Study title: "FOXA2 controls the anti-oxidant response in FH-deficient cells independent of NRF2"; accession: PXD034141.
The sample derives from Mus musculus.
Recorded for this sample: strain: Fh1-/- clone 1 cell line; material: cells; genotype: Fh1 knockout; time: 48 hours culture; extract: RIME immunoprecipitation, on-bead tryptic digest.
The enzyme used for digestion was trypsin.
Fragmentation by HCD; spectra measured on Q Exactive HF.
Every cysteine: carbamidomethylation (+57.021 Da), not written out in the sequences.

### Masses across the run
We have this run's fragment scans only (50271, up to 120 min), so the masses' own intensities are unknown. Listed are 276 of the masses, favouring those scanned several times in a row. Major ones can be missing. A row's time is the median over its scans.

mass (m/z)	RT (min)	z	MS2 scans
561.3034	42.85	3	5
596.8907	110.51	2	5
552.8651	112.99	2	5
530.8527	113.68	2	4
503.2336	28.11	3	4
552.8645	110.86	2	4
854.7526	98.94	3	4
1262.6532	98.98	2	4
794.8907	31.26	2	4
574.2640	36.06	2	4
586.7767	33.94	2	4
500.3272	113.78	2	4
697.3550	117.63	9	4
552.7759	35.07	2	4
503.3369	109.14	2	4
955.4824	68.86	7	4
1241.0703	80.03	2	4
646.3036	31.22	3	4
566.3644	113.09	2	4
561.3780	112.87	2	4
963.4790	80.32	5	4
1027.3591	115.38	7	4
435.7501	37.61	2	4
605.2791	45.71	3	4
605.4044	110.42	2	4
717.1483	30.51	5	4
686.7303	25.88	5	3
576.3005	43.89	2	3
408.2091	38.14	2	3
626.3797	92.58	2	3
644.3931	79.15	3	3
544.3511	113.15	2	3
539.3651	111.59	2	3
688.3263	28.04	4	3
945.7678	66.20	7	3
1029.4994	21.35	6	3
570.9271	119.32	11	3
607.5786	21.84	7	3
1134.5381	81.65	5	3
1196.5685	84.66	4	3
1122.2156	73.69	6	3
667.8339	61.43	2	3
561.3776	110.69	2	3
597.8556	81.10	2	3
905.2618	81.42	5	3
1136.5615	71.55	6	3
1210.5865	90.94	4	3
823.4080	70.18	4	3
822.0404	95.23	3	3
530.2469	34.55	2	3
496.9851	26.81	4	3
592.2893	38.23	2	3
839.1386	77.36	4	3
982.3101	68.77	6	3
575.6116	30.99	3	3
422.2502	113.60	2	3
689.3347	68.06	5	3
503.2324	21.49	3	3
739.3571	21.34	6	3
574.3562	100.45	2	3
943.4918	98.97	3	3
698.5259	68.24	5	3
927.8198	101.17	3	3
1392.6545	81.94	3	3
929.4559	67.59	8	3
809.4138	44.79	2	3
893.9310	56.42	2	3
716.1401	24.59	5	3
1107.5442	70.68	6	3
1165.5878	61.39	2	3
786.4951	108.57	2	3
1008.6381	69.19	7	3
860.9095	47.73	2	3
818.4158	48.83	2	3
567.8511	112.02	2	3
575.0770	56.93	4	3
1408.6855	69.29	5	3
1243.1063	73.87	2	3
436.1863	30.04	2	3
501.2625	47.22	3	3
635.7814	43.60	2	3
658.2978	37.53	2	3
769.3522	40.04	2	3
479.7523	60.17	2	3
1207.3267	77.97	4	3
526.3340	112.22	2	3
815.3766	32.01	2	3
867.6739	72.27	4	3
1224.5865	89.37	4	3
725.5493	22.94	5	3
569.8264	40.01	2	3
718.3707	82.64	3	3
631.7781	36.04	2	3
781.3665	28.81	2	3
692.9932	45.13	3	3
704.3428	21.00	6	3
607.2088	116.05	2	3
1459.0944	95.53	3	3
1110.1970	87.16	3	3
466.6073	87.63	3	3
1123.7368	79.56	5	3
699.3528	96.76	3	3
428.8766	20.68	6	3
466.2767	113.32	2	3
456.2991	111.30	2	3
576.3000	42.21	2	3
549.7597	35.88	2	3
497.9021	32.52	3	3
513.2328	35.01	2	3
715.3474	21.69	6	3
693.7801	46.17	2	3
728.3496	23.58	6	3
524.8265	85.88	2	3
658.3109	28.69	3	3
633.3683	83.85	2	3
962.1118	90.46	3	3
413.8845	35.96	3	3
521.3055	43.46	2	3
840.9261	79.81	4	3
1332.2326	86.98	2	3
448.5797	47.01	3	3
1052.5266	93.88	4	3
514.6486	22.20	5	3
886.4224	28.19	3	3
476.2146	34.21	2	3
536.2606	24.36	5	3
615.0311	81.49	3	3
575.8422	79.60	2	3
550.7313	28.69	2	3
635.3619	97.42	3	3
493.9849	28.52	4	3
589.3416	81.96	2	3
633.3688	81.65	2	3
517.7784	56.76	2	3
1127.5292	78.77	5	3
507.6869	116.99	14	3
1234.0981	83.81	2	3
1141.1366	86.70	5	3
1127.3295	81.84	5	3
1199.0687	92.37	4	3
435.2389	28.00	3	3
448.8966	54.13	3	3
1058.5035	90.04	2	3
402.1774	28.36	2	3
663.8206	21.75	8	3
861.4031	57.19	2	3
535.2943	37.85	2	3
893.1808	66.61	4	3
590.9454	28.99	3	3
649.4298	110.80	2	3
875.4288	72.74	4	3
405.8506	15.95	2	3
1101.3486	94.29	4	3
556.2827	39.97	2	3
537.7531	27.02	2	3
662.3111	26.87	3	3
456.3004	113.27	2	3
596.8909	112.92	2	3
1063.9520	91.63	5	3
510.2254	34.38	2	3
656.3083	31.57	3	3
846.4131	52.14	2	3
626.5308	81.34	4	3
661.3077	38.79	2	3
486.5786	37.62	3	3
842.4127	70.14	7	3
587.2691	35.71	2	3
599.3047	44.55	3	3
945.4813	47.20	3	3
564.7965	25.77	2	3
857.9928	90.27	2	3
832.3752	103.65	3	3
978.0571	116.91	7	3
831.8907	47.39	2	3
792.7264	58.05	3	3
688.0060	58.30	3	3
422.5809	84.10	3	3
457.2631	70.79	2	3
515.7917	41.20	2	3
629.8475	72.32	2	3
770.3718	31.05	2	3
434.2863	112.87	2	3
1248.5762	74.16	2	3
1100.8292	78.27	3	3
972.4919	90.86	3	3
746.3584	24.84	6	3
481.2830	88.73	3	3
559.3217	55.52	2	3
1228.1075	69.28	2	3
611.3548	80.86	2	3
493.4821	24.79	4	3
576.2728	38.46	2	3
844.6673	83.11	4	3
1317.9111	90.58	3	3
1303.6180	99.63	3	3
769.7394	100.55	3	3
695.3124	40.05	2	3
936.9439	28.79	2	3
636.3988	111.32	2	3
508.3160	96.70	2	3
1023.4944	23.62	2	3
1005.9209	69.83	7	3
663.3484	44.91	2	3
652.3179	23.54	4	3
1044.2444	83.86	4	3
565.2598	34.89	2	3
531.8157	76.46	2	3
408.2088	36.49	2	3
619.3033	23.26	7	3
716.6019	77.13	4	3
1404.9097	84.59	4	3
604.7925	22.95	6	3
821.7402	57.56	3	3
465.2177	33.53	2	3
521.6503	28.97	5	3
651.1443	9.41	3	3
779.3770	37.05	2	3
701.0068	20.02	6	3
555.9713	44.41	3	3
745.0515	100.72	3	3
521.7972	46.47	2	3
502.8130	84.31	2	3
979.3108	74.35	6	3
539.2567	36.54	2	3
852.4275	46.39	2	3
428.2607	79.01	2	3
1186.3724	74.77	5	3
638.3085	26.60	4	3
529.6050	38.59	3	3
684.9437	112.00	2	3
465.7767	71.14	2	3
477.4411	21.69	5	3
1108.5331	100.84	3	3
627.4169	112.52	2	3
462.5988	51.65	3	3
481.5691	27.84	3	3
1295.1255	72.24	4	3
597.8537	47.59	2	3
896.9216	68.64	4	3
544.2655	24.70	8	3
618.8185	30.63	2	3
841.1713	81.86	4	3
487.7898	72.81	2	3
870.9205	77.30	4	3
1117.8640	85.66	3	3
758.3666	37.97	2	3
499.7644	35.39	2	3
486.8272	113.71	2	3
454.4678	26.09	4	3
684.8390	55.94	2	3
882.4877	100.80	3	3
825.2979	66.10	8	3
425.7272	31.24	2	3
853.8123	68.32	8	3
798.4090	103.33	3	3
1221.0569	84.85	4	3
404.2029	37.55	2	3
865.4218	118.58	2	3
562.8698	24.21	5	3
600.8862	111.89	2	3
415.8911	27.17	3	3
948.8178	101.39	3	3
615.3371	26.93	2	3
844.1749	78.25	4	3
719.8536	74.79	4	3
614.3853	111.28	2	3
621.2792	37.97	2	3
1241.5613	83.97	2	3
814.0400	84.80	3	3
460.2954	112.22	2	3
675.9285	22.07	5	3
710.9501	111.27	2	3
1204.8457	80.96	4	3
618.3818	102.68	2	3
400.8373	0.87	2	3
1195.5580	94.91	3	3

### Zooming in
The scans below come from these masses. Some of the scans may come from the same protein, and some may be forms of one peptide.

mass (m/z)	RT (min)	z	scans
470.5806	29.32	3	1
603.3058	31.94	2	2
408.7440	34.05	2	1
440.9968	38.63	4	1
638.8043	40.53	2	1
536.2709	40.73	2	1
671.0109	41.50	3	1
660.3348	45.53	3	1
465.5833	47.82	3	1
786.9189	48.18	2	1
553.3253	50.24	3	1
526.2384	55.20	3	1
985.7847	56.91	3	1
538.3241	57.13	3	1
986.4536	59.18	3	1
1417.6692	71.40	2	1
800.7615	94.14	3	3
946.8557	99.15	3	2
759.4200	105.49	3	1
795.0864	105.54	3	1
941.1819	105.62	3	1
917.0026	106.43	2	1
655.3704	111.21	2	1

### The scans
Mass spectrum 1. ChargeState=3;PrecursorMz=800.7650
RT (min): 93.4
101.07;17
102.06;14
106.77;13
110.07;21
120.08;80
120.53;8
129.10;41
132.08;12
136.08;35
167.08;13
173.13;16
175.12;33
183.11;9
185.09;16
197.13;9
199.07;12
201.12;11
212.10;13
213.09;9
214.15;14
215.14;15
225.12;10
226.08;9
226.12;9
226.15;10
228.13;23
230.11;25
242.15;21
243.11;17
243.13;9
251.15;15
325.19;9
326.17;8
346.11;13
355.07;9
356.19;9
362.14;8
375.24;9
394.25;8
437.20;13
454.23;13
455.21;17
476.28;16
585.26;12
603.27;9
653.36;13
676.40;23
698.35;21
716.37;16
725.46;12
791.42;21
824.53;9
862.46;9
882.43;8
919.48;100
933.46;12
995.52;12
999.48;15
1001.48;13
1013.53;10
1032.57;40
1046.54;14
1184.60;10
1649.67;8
Leading candidate: QLTEMLPSILNQLGADSLTSLR [99%]
Protein: Transcription factor BTF3 (Btf3, Q64152)
Assigned peaks: 919.48 = y9, 1032.57 = y10, 175.12 = y1, 676.40 = y6, 228.13 = int(LN), 242.15 = b2, 791.42 = y7, 698.35 = b6-H2O, 243.11 = int(NQ), 101.07 = a1, 455.21 = b4-NH3, 185.09 = int(PS), 173.13 = int(SI-CO), 476.28 = y4, 716.37 = b6, 215.14 = int(LT), 102.06 = imm(E), 214.15 = a2, 454.23 = b4-H2O, 653.36 = int(PSILNQ), 167.08 = int(PS-H2O), 585.26 = b5-H2O, 995.52 = b9-H2O, 201.12 = int(SI), 1013.53 = b9, 225.12 = b2-NH3, 183.11 = int(SI-H2O), 356.19 = int(LNQ), 325.19 = b3-H2O, 862.46 = y8, 375.24 = y3, 603.27 = b5, 197.13 = int(LT-H2O), 326.17 = b3-NH3, 362.14 = int(TEM), 882.43 = b8-H2O

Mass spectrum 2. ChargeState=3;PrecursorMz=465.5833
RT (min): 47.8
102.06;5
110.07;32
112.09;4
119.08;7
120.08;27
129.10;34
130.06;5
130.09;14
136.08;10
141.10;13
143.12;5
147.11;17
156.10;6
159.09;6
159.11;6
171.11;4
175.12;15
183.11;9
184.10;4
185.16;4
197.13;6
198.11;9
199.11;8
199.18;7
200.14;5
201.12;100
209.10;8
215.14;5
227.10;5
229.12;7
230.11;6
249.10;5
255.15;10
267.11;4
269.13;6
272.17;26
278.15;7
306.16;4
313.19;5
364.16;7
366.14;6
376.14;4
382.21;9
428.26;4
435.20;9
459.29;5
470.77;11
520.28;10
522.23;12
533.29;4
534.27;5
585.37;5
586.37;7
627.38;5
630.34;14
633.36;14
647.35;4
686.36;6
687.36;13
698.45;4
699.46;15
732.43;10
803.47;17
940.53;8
Leading candidate: DLPEHAVLK[Glutaryl]MK [90%]
Protein: Heterogeneous nuclear ribonucleoprotein U (Hnrnpu, Q8VEK3)
Assigned peaks: 201.12 = a2, 129.10 = y1-H2O, 110.07 = imm(H), 803.47 = y6, 147.11 = y1, 130.09 = y1-NH3, 633.36 = y4, 470.77 = y7^2+, 732.43 = y5, 520.28 = y3, 435.20 = int(PEHA), 940.53 = y7, 229.12 = b2, 278.15 = y2, 364.16 = int(PEH), 102.06 = imm(E), 534.27 = int(PEHAV), 647.35 = int(PEHAVL)

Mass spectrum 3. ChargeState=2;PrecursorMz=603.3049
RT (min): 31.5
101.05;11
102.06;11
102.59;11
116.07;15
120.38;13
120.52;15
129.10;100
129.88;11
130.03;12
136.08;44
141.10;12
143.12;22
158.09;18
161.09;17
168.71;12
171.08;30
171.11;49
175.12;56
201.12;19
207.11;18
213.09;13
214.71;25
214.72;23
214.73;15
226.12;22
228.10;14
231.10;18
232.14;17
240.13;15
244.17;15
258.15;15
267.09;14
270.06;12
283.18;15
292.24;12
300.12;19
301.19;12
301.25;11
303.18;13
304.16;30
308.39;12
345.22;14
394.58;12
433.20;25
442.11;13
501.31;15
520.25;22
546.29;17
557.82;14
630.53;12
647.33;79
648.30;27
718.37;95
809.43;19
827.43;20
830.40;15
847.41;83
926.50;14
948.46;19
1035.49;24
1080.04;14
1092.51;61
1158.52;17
Leading candidate: LGSTEATIEER [99%]
Protein: WD repeat-containing protein 43 (Wdr43, Q6ZQL4)
Assigned peaks: 718.37 = y6, 847.41 = y7, 647.33 = y5, 1092.51 = y10, 175.12 = y1, 171.11 = b2, 304.16 = y2, 433.20 = y3, 1035.49 = y9, 143.12 = a2, 948.46 = y8, 158.09 = y1-NH3, 231.10 = int(TE), 546.29 = y4, 258.15 = b3, 240.13 = b3-H2O, 213.09 = int(TE-H2O), 102.06 = imm(E)
Likely also present: VRPASSAASVYAGAGGSGSR/3 at m/z 603.31, with 520.25 = y6, 648.30 = y8, 827.43 = b9, 926.50 = b10

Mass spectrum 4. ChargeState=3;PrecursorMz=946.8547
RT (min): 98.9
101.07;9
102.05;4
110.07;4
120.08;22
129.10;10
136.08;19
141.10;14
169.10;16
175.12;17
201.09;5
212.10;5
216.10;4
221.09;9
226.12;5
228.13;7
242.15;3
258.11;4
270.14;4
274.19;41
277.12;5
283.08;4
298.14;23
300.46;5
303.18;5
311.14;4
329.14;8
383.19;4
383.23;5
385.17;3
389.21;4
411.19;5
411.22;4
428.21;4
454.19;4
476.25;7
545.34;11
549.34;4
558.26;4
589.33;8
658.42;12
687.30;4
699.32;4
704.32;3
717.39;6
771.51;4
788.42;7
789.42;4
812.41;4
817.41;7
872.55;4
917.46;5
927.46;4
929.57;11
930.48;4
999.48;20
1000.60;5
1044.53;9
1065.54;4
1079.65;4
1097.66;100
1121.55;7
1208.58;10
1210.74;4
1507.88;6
Leading candidate: QEAVFELLGGISSPAEIPAGTILGLTVR [99%]
Protein: Processing of 1, ribonuclease P/MRP family, (S. cerevisiae) (Pop1, Q8K205)
Assigned peaks: 1097.66 = y11, 274.19 = y2, 298.14 = int(PAE), 120.08 = imm(F), 175.12 = y1, 169.10 = int(PA), 141.10 = int(PA-CO), 658.42 = y6, 929.57 = y9, 545.34 = y5, 101.07 = a1, 1044.53 = b10, 329.14 = b3, 228.13 = int(LGG), 817.41 = b7, 1507.88 = y15, 277.12 = int(FE), 226.12 = int(PAG), 411.19 = b4-NH3, 201.09 = int(EA), 1000.60 = y10, 311.14 = b3-H2O, 771.51 = y7, 102.05 = imm(E), 1210.74 = y12, 558.26 = b5-NH3, 930.48 = b8, 411.22 = int(PAEI), 789.42 = a7, 428.21 = b4, 687.30 = b6-NH3, 1079.65 = y11-H2O, 549.34 = y11^2+, 258.11 = b2, 872.55 = y8, 704.32 = b6, 385.17 = int(SPAE)

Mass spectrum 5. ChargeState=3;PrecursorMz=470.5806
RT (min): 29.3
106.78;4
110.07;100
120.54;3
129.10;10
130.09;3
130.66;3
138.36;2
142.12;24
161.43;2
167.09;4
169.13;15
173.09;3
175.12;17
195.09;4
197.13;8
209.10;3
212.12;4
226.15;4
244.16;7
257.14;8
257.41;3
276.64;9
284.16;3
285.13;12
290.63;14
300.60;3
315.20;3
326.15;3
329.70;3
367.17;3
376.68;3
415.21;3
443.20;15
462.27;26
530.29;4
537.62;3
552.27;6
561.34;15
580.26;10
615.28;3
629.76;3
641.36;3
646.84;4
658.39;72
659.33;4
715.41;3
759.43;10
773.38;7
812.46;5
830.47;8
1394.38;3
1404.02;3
Leading candidate: HFTGHATPVSSLR [99%]
Protein: WD repeat-containing protein 43 (Wdr43, Q6ZQL4)
Assigned peaks: 110.07 = imm(H), 658.39 = y6, 462.27 = y4, 175.12 = y1, 169.13 = int(PV-CO), 443.20 = b4, 561.34 = y5, 290.63 = b5^2+, 285.13 = b2, 759.43 = y7, 580.26 = b5, 830.47 = y8, 257.14 = a2, 197.13 = int(PV), 552.27 = a5, 812.46 = y8-H2O, 167.09 = int(GH-CO), 195.09 = int(GH), 641.36 = y6-NH3, 367.17 = int(TGHA), 376.68 = b7^2+, 415.21 = a4, 326.15 = b6^2+, 284.16 = int(PVS), 173.09 = int(AT), 209.10 = int(HA), 329.70 = y6^2+

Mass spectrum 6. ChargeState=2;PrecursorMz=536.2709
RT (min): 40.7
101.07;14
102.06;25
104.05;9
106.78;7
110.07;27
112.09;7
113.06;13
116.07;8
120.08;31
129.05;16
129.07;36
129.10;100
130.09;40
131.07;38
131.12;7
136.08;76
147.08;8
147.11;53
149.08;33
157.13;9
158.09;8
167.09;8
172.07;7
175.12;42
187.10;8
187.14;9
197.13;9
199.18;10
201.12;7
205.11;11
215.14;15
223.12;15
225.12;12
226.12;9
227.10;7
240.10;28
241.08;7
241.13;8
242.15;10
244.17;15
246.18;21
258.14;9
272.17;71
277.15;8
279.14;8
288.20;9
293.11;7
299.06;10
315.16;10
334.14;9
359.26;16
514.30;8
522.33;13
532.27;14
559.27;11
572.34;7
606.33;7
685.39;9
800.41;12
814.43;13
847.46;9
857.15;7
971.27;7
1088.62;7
Leading candidate: EQEYYLVK [99%]
Protein: Histone-lysine N-methyltransferase SUV39H1 (Suv39h1, O54864)
Assigned peaks: 129.10 = y1-H2O, 136.08 = imm(Y), 147.11 = y1, 130.09 = y1-NH3, 240.10 = b2-H2O, 102.06 = a1, 246.18 = y2, 359.26 = y3, 101.07 = imm(Q), 522.33 = y4, 814.43 = y6, 685.39 = y5, 241.08 = b2-NH3

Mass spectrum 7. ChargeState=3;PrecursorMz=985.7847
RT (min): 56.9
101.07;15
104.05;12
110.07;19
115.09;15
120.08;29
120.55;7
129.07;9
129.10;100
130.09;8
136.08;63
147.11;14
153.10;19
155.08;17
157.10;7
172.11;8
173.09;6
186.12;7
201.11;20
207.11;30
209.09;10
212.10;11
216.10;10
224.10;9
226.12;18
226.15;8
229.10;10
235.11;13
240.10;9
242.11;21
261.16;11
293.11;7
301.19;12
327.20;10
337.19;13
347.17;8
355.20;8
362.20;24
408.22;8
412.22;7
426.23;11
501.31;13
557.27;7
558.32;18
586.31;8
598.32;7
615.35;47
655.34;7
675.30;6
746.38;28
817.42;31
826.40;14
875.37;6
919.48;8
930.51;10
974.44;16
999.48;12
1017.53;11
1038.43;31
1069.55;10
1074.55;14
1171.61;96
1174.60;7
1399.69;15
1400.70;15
Leading candidate: AYEQVM[Oxidation]HYPGGYGSPMPGSLAMGPVTNK [99%]
Protein: Forkhead box A2 (Foxa2, G5E8P5)
Assigned peaks: 129.10 = y1-H2O, 1171.61 = y12, 136.08 = imm(Y), 615.35 = y6, 817.42 = y8, 1038.43 = b8, 207.11 = a2, 746.38 = y7, 362.20 = y3, 242.11 = int(GSP), 201.11 = int(PM-CO), 110.07 = imm(H), 558.32 = y5, 155.08 = int(PG), 974.44 = b8-CH4SO, 101.07 = imm(Q), 1400.70 = y14 isotope, 1399.69 = y14, 147.11 = y1, 1074.55 = y11, 235.11 = b2, 104.05 = imm(M), 212.10 = int(PGG), 426.23 = int(PGSLA), 1017.53 = y10, 261.16 = y2, 930.51 = y9, 229.10 = int(PM), 216.10 = int(TN), 224.10 = int(GSP-H2O), 355.20 = int(PGSL), 130.09 = y1-NH3, 586.31 = y12^2+, 598.32 = y6-NH3, 293.11 = int(YE), 557.27 = int(PGSLAM), 412.22 = int(PVTN), 875.37 = b7, 173.09 = y3-NH3^2+

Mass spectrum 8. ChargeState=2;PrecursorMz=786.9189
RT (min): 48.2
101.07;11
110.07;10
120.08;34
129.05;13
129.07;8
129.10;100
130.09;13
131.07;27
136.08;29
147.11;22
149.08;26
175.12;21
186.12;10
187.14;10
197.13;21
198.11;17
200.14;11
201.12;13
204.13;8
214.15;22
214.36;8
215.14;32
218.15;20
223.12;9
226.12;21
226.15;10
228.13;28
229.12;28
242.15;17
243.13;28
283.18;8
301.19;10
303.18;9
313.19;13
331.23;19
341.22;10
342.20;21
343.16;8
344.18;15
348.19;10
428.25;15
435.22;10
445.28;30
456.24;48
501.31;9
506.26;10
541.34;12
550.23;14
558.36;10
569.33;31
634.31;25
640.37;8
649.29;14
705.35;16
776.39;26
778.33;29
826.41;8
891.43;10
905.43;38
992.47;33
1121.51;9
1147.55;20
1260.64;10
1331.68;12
Leading candidate: QLALK[GG]EAAGAASSGGK [90%]
Protein: Forkhead box A2 (Foxa2, G5E8P5)
Assigned peaks: 129.10 = y1-H2O, 905.43 = y11, 776.39 = y10, 634.31 = y8, 147.11 = y1, 214.15 = a2, 242.15 = b2, 705.35 = y9, 130.09 = y1-NH3, 313.19 = b3, 1331.68 = y14, 101.07 = a1, 1260.64 = y13, 506.26 = y6, 186.12 = y2-H2O, 435.22 = y5, 348.19 = y4, 204.13 = y2

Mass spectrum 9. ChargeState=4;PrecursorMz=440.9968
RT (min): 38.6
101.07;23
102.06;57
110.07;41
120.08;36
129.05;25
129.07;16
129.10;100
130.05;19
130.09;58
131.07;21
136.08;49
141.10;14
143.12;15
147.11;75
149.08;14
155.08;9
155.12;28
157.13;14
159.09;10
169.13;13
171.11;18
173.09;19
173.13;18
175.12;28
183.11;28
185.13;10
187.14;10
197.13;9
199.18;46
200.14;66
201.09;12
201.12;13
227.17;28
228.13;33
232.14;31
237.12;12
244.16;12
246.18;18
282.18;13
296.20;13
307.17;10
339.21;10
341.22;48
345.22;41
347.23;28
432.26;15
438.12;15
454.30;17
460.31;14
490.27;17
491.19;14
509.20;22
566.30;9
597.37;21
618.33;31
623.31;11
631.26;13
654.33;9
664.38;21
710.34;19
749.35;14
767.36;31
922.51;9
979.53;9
Leading candidate: NLLLAEQGSTHHITVK [99%]
Protein: Desmoplakin (Dsp, E9Q557)
Assigned peaks: 129.10 = y1-H2O, 147.11 = y1, 200.14 = a2, 130.09 = y1-NH3, 102.06 = imm(E), 341.22 = b3, 110.07 = imm(H), 228.13 = b2, 347.23 = y3, 101.07 = imm(Q), 597.37 = y5, 246.18 = y2, 454.30 = b4, 490.27 = y9^2+, 460.31 = y4, 979.53 = y9, 922.51 = y8, 654.33 = y12^2+

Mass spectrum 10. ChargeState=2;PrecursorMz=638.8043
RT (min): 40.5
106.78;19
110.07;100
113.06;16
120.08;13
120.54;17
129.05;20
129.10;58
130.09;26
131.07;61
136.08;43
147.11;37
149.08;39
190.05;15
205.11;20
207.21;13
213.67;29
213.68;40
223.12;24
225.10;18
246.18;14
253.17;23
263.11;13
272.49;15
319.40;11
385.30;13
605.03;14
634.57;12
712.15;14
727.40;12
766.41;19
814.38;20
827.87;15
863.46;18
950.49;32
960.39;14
Leading candidate: [Acetyl]-M[Oxidation]HSASSMLGAVK [99%]
Protein: Forkhead box A2 (Foxa2, G5E8P5)
Assigned peaks: 110.07 = imm(H), 129.10 = y1-H2O, 147.11 = y1, 950.49 = y10, 130.09 = y1-NH3, 863.46 = y9, 190.05 = b1, 246.18 = y2, 960.39 = b9, 263.11 = b2-CH4SO

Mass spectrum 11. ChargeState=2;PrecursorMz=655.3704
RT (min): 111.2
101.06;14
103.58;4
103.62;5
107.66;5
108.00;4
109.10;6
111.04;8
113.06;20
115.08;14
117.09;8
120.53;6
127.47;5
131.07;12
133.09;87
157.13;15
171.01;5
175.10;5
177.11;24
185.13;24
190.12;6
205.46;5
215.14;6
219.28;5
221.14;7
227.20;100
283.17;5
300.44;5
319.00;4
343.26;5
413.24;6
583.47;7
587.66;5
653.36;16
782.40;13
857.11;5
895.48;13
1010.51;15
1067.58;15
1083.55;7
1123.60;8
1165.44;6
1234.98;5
Leading candidate: no reliable match

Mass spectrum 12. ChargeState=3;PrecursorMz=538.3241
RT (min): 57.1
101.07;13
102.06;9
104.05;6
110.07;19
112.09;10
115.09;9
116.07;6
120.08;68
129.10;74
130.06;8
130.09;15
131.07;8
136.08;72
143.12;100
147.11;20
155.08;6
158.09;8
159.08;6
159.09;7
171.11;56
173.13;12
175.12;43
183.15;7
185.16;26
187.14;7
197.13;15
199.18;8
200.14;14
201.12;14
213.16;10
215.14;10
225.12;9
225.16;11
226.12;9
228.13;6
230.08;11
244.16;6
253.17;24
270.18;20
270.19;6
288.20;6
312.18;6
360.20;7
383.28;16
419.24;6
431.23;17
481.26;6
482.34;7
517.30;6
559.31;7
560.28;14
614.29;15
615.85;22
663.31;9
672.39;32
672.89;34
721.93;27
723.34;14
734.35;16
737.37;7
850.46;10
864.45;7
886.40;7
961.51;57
Leading candidate: GLVLLRPPTSLQYR [99%]
Protein: Processing of 1, ribonuclease P/MRP family, (S. cerevisiae) (Pop1, Q8K205)
Assigned peaks: 143.12 = a2, 136.08 = imm(Y), 961.51 = y8, 171.11 = b2, 175.12 = y1, 672.89 = y11^2+ isotope, 672.39 = y11^2+, 721.93 = y12^2+, 615.85 = y10^2+, 270.18 = b3, 383.28 = int(LLR), 101.07 = imm(Q), 112.09 = imm(R-NH3), 158.09 = y1-NH3, 482.34 = int(VLLR), 864.45 = y7, 559.31 = y9^2+, 481.26 = y8^2+

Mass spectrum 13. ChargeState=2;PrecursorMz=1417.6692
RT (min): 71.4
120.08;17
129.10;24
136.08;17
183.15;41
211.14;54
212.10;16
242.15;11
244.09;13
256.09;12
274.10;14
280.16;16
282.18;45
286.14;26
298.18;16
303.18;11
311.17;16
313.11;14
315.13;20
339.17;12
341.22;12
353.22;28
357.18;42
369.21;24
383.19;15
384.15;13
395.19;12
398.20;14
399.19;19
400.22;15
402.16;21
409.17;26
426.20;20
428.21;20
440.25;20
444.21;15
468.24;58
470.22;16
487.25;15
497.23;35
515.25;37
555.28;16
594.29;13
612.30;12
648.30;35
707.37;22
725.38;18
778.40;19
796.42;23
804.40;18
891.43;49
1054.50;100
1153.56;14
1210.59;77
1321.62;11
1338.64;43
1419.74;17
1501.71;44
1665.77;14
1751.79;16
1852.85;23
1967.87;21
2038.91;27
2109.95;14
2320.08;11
Leading candidate: AGLDASPLAADTSYYQGVYSRPIMNSS [99%]
Protein: Forkhead box A2 (Foxa2, G5E8P5)
Assigned peaks: 1054.50 = y9, 1210.59 = y11, 468.24 = int(PLAAD), 211.14 = int(PL), 891.43 = y8, 282.18 = int(PLA), 1501.71 = y13, 1338.64 = y12, 357.18 = b4, 183.15 = int(PL-CO), 515.25 = b6, 648.30 = y6, 497.23 = b6-H2O, 353.22 = int(PLAA), 2038.91 = y18, 286.14 = int(GLD), 369.21 = int(ASPL), 796.42 = b9, 1852.85 = y16, 707.37 = b8-H2O, 1967.87 = y17, 428.21 = b5, 778.40 = b9-H2O, 725.38 = b8, 804.40 = y7, 136.08 = imm(Y), 1751.79 = y15, 298.18 = int(SPL), 280.16 = int(SPL-H2O), 487.25 = a6, 400.22 = a5, 274.10 = int(DAS), 1153.56 = y10, 2109.95 = y19, 594.29 = b7-H2O, 256.09 = int(DAS-H2O), 612.30 = b7, 339.17 = b4-H2O, 242.15 = b3, 2320.08 = y21, 1321.62 = b25^2+

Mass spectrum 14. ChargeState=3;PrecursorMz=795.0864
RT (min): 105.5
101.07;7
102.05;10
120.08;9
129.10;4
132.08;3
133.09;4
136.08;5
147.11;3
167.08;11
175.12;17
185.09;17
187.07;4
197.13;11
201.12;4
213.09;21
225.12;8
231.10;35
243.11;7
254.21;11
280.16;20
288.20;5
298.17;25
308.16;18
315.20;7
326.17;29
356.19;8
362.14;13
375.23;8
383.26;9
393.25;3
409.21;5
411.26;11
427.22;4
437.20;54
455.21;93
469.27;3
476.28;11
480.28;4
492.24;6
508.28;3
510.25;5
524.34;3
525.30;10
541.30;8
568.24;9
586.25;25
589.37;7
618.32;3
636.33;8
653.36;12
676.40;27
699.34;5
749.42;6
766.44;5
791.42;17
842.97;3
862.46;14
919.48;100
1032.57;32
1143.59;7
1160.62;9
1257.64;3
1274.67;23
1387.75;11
Compared with scan 1, the neutral mass is about 17.04 Da lighter. Shared peaks include that scan's y1, y3, y4, y6, y7, y8, y9 and y10. Shifted by that mass: scan 1's b5 to 586.25, b6 to 699.34.
Leading candidate: [Gln->pyro-Glu]-QLTEMLPSILNQLGADSLTSLR [99%]
Protein: Transcription factor BTF3 (Btf3, Q64152)
Assigned peaks: 919.48 = y9, 455.21 = b4, 437.20 = b4-H2O, 231.10 = int(TE), 1032.57 = y10, 326.17 = b3, 676.40 = y6, 298.17 = a3, 586.25 = b5, 1274.67 = y12, 213.09 = int(TE-H2O), 308.16 = b3-H2O, 791.42 = y7, 185.09 = int(PS), 175.12 = y1, 862.46 = y8, 362.14 = int(TEM), 653.36 = int(PSILNQ), 411.26 = int(LPSI), 1387.75 = y13, 476.28 = y4, 167.08 = int(PS-H2O), 197.13 = a2, 525.30 = int(PSILN), 102.05 = imm(E), 568.24 = b5-H2O, 1160.62 = y11, 375.23 = y3, 356.19 = int(LNQ), 225.12 = b2, 101.07 = imm(Q), 243.11 = int(NQ), 1143.59 = y11-NH3, 589.37 = y5, 288.20 = y2, 699.34 = b6, 427.22 = a4, 201.12 = int(SI), 187.07 = int(AD), 508.28 = y10-NH3^2+, 469.27 = int(ILNQ), 842.97 = y16^2+, 1257.64 = y12-NH3

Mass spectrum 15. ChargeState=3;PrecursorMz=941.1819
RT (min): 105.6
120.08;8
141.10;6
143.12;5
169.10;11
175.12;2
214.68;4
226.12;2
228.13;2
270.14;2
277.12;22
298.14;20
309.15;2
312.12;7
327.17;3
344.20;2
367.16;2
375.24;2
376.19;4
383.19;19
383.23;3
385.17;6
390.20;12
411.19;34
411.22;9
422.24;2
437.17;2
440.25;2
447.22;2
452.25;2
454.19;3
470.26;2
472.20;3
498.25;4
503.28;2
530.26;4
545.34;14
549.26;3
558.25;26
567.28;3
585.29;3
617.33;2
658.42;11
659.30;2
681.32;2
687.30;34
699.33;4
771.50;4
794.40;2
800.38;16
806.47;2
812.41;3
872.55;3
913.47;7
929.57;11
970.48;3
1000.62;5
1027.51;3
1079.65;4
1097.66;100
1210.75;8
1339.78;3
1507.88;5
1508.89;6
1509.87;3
Compared with scan 4, this peptide measures about 17.02 Da lighter. Recurring here: that scan's y6, y7, y8, y9, y10, y11, y12 and y15. Shifted by that mass: scan 4's b3 to 312.12, b4 to 411.19, b6 to 687.30, b7 to 800.38, b8 to 913.47.
Leading candidate: [Gln->pyro-Glu]-QEAVFELLGGISSPAEIPAGTILGLTVR [99%]
Protein: Processing of 1, ribonuclease P/MRP family, (S. cerevisiae) (Pop1, Q8K205)
Assigned peaks: 1097.66 = y11, 687.30 = b6, 411.19 = b4, 558.25 = b5, 277.12 = int(FE), 298.14 = int(PAE), 383.19 = a4, 800.38 = b7, 545.34 = y5, 390.20 = int(FEL), 658.42 = y6, 169.10 = int(PA), 929.57 = y9, 411.22 = int(PAEI), 1210.75 = y12, 120.08 = imm(F), 312.12 = b3, 913.47 = b8, 141.10 = int(PA-CO), 1508.89 = y15 isotope, 385.17 = int(SPAE), 1507.88 = y15, 1000.62 = y10, 376.19 = int(VFE), 1079.65 = y11-H2O, 530.26 = a5, 771.50 = y7, 327.17 = int(PAGT), 872.55 = y8, 970.48 = b9, 1027.51 = b10, 1339.78 = y13, 375.24 = y3, 175.12 = y1, 226.12 = int(PAG), 228.13 = int(LGG), 503.28 = int(FELL), 440.25 = int(PAGTI), 447.22 = int(EAVF), 659.30 = a6

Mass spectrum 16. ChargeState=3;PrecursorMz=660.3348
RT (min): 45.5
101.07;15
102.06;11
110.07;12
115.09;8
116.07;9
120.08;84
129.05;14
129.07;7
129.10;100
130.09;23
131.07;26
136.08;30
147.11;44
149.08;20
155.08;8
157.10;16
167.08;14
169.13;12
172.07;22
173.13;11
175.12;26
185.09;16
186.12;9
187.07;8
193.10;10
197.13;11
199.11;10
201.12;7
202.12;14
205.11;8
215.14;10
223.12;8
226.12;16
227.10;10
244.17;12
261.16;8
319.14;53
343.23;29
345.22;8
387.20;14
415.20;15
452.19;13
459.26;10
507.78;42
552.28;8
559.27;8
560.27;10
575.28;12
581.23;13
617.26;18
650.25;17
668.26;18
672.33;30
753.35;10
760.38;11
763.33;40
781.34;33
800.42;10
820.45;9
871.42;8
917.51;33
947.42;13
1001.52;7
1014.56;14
Leading candidate: AGGHEESIPSPPGYSAVPVK [99%]
Protein: Ribosomal RNA-processing protein 7 homolog A (Rrp7a, Q9D1C9)
Assigned peaks: 129.10 = y1-H2O, 147.11 = y1, 507.78 = y10^2+, 763.33 = b8-H2O, 917.51 = y9, 781.34 = b8, 136.08 = imm(Y), 343.23 = y3, 130.09 = y1-NH3, 668.26 = b7, 650.25 = b7-H2O, 101.07 = a2, 415.20 = int(PPGY), 1014.56 = y10, 452.19 = b5, 947.42 = b10-H2O, 581.23 = b6, 575.28 = int(PGYSAV), 110.07 = imm(H), 102.06 = imm(E), 459.26 = y9^2+, 753.35 = a8, 820.45 = y8, 129.07 = b2

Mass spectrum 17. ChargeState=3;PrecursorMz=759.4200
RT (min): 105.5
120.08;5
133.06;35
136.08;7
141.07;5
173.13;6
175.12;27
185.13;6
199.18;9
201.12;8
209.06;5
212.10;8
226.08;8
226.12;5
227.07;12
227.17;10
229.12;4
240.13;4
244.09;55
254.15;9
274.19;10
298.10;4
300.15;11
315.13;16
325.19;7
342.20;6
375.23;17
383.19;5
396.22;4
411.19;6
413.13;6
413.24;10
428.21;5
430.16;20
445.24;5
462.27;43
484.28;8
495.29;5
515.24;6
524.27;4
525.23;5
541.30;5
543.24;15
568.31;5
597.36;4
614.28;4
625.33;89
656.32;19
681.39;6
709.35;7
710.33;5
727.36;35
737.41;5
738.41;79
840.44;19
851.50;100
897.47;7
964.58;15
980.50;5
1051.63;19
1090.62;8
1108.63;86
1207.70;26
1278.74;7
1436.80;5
Leading candidate: DQADLLALGTAVGSILLYSTVR [99%]
Protein: WD repeat-containing protein 43 (Wdr43, Q6ZQL4)
Assigned peaks: 851.50 = y7, 625.33 = y5, 1108.63 = y10, 738.41 = y6, 244.09 = b2, 462.27 = y4, 727.36 = b7, 175.12 = y1, 1207.70 = y11, 430.16 = b4, 656.32 = b6, 840.44 = b8, 375.23 = y3, 315.13 = b3, 543.24 = b5, 964.58 = y8, 227.07 = b2-NH3, 300.15 = int(ADL), 413.24 = int(ADLL), 274.19 = y2, 227.17 = int(LL), 199.18 = int(LL-CO), 226.08 = b2-H2O, 201.12 = int(SI), 1090.62 = y10-H2O, 136.08 = imm(Y), 897.47 = b9, 709.35 = b7-H2O, 1278.74 = y12, 173.13 = int(SI-CO), 185.13 = int(LA), 413.13 = b4-NH3, 342.20 = int(DLL), 515.24 = a5, 681.39 = y13-H2O^2+, 710.33 = b7-NH3, 980.50 = b10-H2O, 445.24 = y4-NH3, 525.23 = b5-H2O, 1436.80 = y14, 428.21 = int(QADL), 298.10 = b3-NH3, 229.12 = int(DL)

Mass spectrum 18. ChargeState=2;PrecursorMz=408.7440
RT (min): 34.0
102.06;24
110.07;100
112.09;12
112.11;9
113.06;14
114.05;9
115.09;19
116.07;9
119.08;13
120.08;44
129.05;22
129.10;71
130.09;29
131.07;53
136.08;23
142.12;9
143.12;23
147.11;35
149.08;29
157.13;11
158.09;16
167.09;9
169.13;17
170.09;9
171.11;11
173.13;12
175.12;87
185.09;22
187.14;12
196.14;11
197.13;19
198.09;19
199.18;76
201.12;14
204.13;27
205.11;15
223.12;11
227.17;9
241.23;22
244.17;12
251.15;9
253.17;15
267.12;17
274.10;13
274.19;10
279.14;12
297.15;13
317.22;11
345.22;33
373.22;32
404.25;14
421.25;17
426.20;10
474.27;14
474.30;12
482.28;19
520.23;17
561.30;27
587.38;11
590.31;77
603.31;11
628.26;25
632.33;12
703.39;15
Leading candidate: LIGESLGK [99%]
Protein: Centrosomal protein 192 (Cep192, E9Q4Y4)
Assigned peaks: 590.31 = y6, 199.18 = a2, 129.10 = y1-H2O, 147.11 = y1, 130.09 = y1-NH3, 204.13 = y2, 102.06 = imm(E), 703.39 = y7, 404.25 = y4, 274.10 = int(GES), 317.22 = y3, 227.17 = b2

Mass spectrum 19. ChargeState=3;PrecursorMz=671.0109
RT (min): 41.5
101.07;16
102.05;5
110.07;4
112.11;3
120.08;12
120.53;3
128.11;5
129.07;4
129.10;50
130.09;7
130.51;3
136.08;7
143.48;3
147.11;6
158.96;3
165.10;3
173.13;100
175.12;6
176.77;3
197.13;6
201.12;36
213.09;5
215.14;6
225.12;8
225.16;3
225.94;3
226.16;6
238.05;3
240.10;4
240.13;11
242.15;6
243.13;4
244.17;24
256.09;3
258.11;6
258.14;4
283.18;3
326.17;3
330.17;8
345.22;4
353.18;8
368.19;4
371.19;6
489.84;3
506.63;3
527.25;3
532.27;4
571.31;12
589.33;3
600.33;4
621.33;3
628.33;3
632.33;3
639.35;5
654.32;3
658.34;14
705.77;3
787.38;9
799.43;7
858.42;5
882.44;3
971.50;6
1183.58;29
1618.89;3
Leading candidate: TVELQEKPDLAESPTEPK [99%]
Protein: Ribosomal RNA-processing protein 7 homolog A (Rrp7a, Q9D1C9)
Assigned peaks: 173.13 = a2, 129.10 = y1-H2O, 201.12 = b2, 1183.58 = y11, 244.17 = y2, 101.07 = imm(Q), 658.34 = y6, 571.31 = b5, 240.13 = int(EK-H2O), 787.38 = y7, 353.18 = int(ELQ-H2O), 330.17 = b3, 225.12 = int(EL-H2O), 130.09 = y1-NH3, 147.11 = y1, 371.19 = int(ELQ), 971.50 = y9, 242.15 = int(LQ), 215.14 = int(EL-CO), 226.16 = y2-H2O, 258.11 = int(QE), 102.05 = imm(E), 213.09 = int(PD), 858.42 = y8, 243.13 = int(EL), 240.10 = int(QE-H2O), 258.14 = int(EK), 326.17 = int(PDL)

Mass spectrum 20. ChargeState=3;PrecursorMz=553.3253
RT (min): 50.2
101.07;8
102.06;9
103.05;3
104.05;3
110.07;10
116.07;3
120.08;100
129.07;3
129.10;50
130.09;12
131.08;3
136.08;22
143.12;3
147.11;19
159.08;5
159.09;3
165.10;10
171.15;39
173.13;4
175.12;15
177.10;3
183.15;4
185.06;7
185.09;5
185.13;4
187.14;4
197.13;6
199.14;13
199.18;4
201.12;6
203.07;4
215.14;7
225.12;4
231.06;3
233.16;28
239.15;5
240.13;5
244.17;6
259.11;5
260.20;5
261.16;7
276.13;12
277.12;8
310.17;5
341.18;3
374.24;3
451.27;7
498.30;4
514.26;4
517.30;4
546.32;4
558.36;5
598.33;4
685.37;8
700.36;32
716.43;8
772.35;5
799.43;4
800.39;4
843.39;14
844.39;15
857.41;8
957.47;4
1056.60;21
Leading candidate: VVFQKPSGVSAALNLK [99%]
Protein: Ribosomal RNA-processing protein 7 homolog A (Rrp7a, Q9D1C9)
Assigned peaks: 120.08 = imm(F), 129.10 = y1-H2O, 171.15 = a2, 1056.60 = y11, 147.11 = y1, 199.14 = b2, 130.09 = y1-NH3, 101.07 = imm(Q), 716.43 = y7, 244.17 = y4^2+, 558.36 = y5, 260.20 = y2, 341.18 = int(PSGV), 374.24 = y3

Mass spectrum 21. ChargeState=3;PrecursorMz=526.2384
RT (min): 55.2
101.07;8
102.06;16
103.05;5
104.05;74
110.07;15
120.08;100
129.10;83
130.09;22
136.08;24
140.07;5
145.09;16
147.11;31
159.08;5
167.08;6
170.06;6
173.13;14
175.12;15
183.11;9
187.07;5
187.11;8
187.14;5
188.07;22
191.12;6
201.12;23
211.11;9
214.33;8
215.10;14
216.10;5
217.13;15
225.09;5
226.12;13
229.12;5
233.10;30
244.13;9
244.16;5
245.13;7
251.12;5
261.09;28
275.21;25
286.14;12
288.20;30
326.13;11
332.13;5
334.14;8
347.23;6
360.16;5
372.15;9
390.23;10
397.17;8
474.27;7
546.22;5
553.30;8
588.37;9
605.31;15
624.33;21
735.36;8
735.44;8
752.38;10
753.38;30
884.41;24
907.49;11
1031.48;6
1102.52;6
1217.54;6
Leading candidate: MEVDAFMEAYDKK [99%]
Protein: Ribosomal RNA-processing protein 7 homolog A (Rrp7a, Q9D1C9)
Assigned peaks: 120.08 = imm(F), 129.10 = y1-H2O, 104.05 = imm(M), 147.11 = y1, 233.10 = a2, 753.38 = y6, 261.09 = b2, 275.21 = y2, 884.41 = y7, 136.08 = imm(Y), 201.12 = int(EV-CO), 130.09 = y1-NH3, 624.33 = y5, 102.06 = imm(E), 215.10 = int(VD), 286.14 = int(VDA), 390.23 = y3, 211.11 = int(EV-H2O), 244.13 = int(DK), 334.14 = int(DAF), 553.30 = y4, 735.36 = y6-H2O, 187.11 = y3-NH3^2+, 1102.52 = y9, 1217.54 = y10, 1031.48 = y8, 332.13 = int(MEA), 229.12 = int(EV), 187.07 = int(DA), 546.22 = b5, 360.16 = b3, 159.08 = int(DA-CO)

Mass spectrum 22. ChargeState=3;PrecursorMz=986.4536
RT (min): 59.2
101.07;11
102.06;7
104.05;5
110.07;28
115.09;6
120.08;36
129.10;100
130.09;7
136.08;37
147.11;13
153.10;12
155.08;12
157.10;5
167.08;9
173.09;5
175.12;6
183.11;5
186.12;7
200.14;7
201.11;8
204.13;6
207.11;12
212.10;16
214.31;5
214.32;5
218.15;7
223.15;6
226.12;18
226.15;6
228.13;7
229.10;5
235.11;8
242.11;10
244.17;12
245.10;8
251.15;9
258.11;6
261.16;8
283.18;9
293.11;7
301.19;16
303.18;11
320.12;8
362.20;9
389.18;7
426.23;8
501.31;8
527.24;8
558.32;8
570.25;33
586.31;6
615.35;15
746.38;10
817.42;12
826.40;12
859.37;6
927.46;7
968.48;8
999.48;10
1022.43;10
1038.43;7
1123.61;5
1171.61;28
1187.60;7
Leading candidate: AYEQVMHYPGGYGSPM[Oxidation]PGSLAMGPVTNK via the M+2 peak [85%]
Protein: Forkhead box A2 (Foxa2, G5E8P5)
Assigned peaks: 129.10 = y1-H2O, 136.08 = imm(Y), 1171.61 = y12, 110.07 = imm(H), 212.10 = int(PGG), 615.35 = y6, 147.11 = y1, 207.11 = a2, 817.42 = y8, 101.07 = imm(Q), 746.38 = y7, 1022.43 = b8, 242.11 = int(GSP), 362.20 = y3, 261.16 = y2, 235.11 = b2, 558.32 = y5, 426.23 = int(PGSLA), 130.09 = y1-NH3, 102.06 = imm(E), 586.31 = y12^2+, 859.37 = b7, 104.05 = imm(M), 173.09 = y3-NH3^2+

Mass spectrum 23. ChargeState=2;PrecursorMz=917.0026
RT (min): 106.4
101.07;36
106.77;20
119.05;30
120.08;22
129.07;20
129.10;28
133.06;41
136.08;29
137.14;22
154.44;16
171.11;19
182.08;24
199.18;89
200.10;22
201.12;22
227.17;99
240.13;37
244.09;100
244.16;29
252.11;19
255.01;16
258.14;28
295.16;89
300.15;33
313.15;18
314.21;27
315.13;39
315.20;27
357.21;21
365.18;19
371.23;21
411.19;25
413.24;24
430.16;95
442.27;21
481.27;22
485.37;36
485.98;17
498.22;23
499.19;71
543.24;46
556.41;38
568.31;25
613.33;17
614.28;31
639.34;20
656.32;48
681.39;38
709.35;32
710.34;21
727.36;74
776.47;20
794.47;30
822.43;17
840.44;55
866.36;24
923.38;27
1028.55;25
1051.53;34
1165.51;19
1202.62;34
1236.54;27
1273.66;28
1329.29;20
Compared with scan 17, this peptide measures about 443.25 Da lighter. Shared peaks include scan 17's b2, b3, b4, b5, b6, b7 and b8. Moved by the same mass: that scan's y5 to 182.08 (y1 here), y6 to 295.16 (y2 here).
Leading candidate: DQADLLALGTAVGSILLY [99%]
Protein: WD repeat-containing protein 43 (Wdr43, Q6ZQL4)
Assigned peaks: 244.09 = b2, 430.16 = b4, 295.16 = y2, 727.36 = b7, 840.44 = b8, 656.32 = b6, 543.24 = b5, 315.13 = b3, 240.13 = int(GSI-H2O), 101.07 = imm(Q), 1051.53 = b11-H2O, 300.15 = int(ADL), 709.35 = b7-H2O, 136.08 = imm(Y), 258.14 = int(GSI), 314.21 = int(SIL), 413.24 = int(ADLL), 182.08 = y1, 357.21 = int(VGSI), 371.23 = int(GSIL), 822.43 = b8-H2O

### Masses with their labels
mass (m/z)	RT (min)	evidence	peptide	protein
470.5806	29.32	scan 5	HFTGHATPVSSLR	Wdr43
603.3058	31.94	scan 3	LGSTEATIEER	Wdr43
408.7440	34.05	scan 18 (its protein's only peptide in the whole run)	LIGESLGK	Cep192 (rests on one peptide)
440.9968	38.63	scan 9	NLLLAEQGSTHHITVK	Dsp
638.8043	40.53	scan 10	[Acetyl]-M[Oxidation]HSASSMLGAVK	Foxa2
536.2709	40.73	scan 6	EQEYYLVK	Suv39h1
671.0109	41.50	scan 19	TVELQEKPDLAESPTEPK	Rrp7a
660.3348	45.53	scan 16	AGGHEESIPSPPGYSAVPVK	Rrp7a
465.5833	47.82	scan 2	DLPEHAVLK[Glutaryl]MK	Hnrnpu
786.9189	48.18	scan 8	QLALK[GG]EAAGAASSGGK	Foxa2
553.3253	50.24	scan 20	VVFQKPSGVSAALNLK	Rrp7a
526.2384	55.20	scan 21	MEVDAFMEAYDKK	Rrp7a
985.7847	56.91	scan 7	AYEQVM[Oxidation]HYPGGYGSPMPGSLAMGPVTNK	Foxa2
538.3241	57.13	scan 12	GLVLLRPPTSLQYR	Pop1
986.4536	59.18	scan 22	AYEQVMHYPGGYGSPM[Oxidation]PGSLAMGPVTNK via the M+2 peak	Foxa2
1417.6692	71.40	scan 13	AGLDASPLAADTSYYQGVYSRPIMNSS	Foxa2
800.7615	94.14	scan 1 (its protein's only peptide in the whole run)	QLTEMLPSILNQLGADSLTSLR	Btf3 (rests on one peptide)
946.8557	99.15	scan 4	QEAVFELLGGISSPAEIPAGTILGLTVR	Pop1
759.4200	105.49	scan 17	DQADLLALGTAVGSILLYSTVR	Wdr43
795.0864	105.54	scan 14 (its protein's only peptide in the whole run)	[Gln->pyro-Glu]-QLTEMLPSILNQLGADSLTSLR	Btf3 (rests on one peptide)
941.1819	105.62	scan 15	[Gln->pyro-Glu]-QEAVFELLGGISSPAEIPAGTILGLTVR	Pop1
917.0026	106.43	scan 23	DQADLLALGTAVGSILLY	Wdr43
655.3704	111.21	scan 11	unassigned	-

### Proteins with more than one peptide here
- Scans 3, 5, 17 and 23: 4 peptides of WD repeat-containing protein 43 (Wdr43, Q6ZQL4). These scans cover residues 92-113, 203-215 and 430-440 of its 677 residues.
- Scans 4, 12 and 15: 2 peptides of Processing of 1, ribonuclease P/MRP family, (S. cerevisiae) (Pop1, Q8K205). These scans cover residues 483-510 and 1024-1037 of its 1045 residues.
- Scans 7, 8, 10, 13 and 22: 4 peptides of Forkhead box A2 (Foxa2, G5E8P5). These scans cover residues 1-12, 266-281 and 411-465 of its 465 residues.
- Scans 16, 19, 20 and 21: 4 peptides of Ribosomal RNA-processing protein 7 homolog A (Rrp7a, Q9D1C9). These scans cover residues 10-29, 87-104, 121-136 and 171-183 of its 280 residues.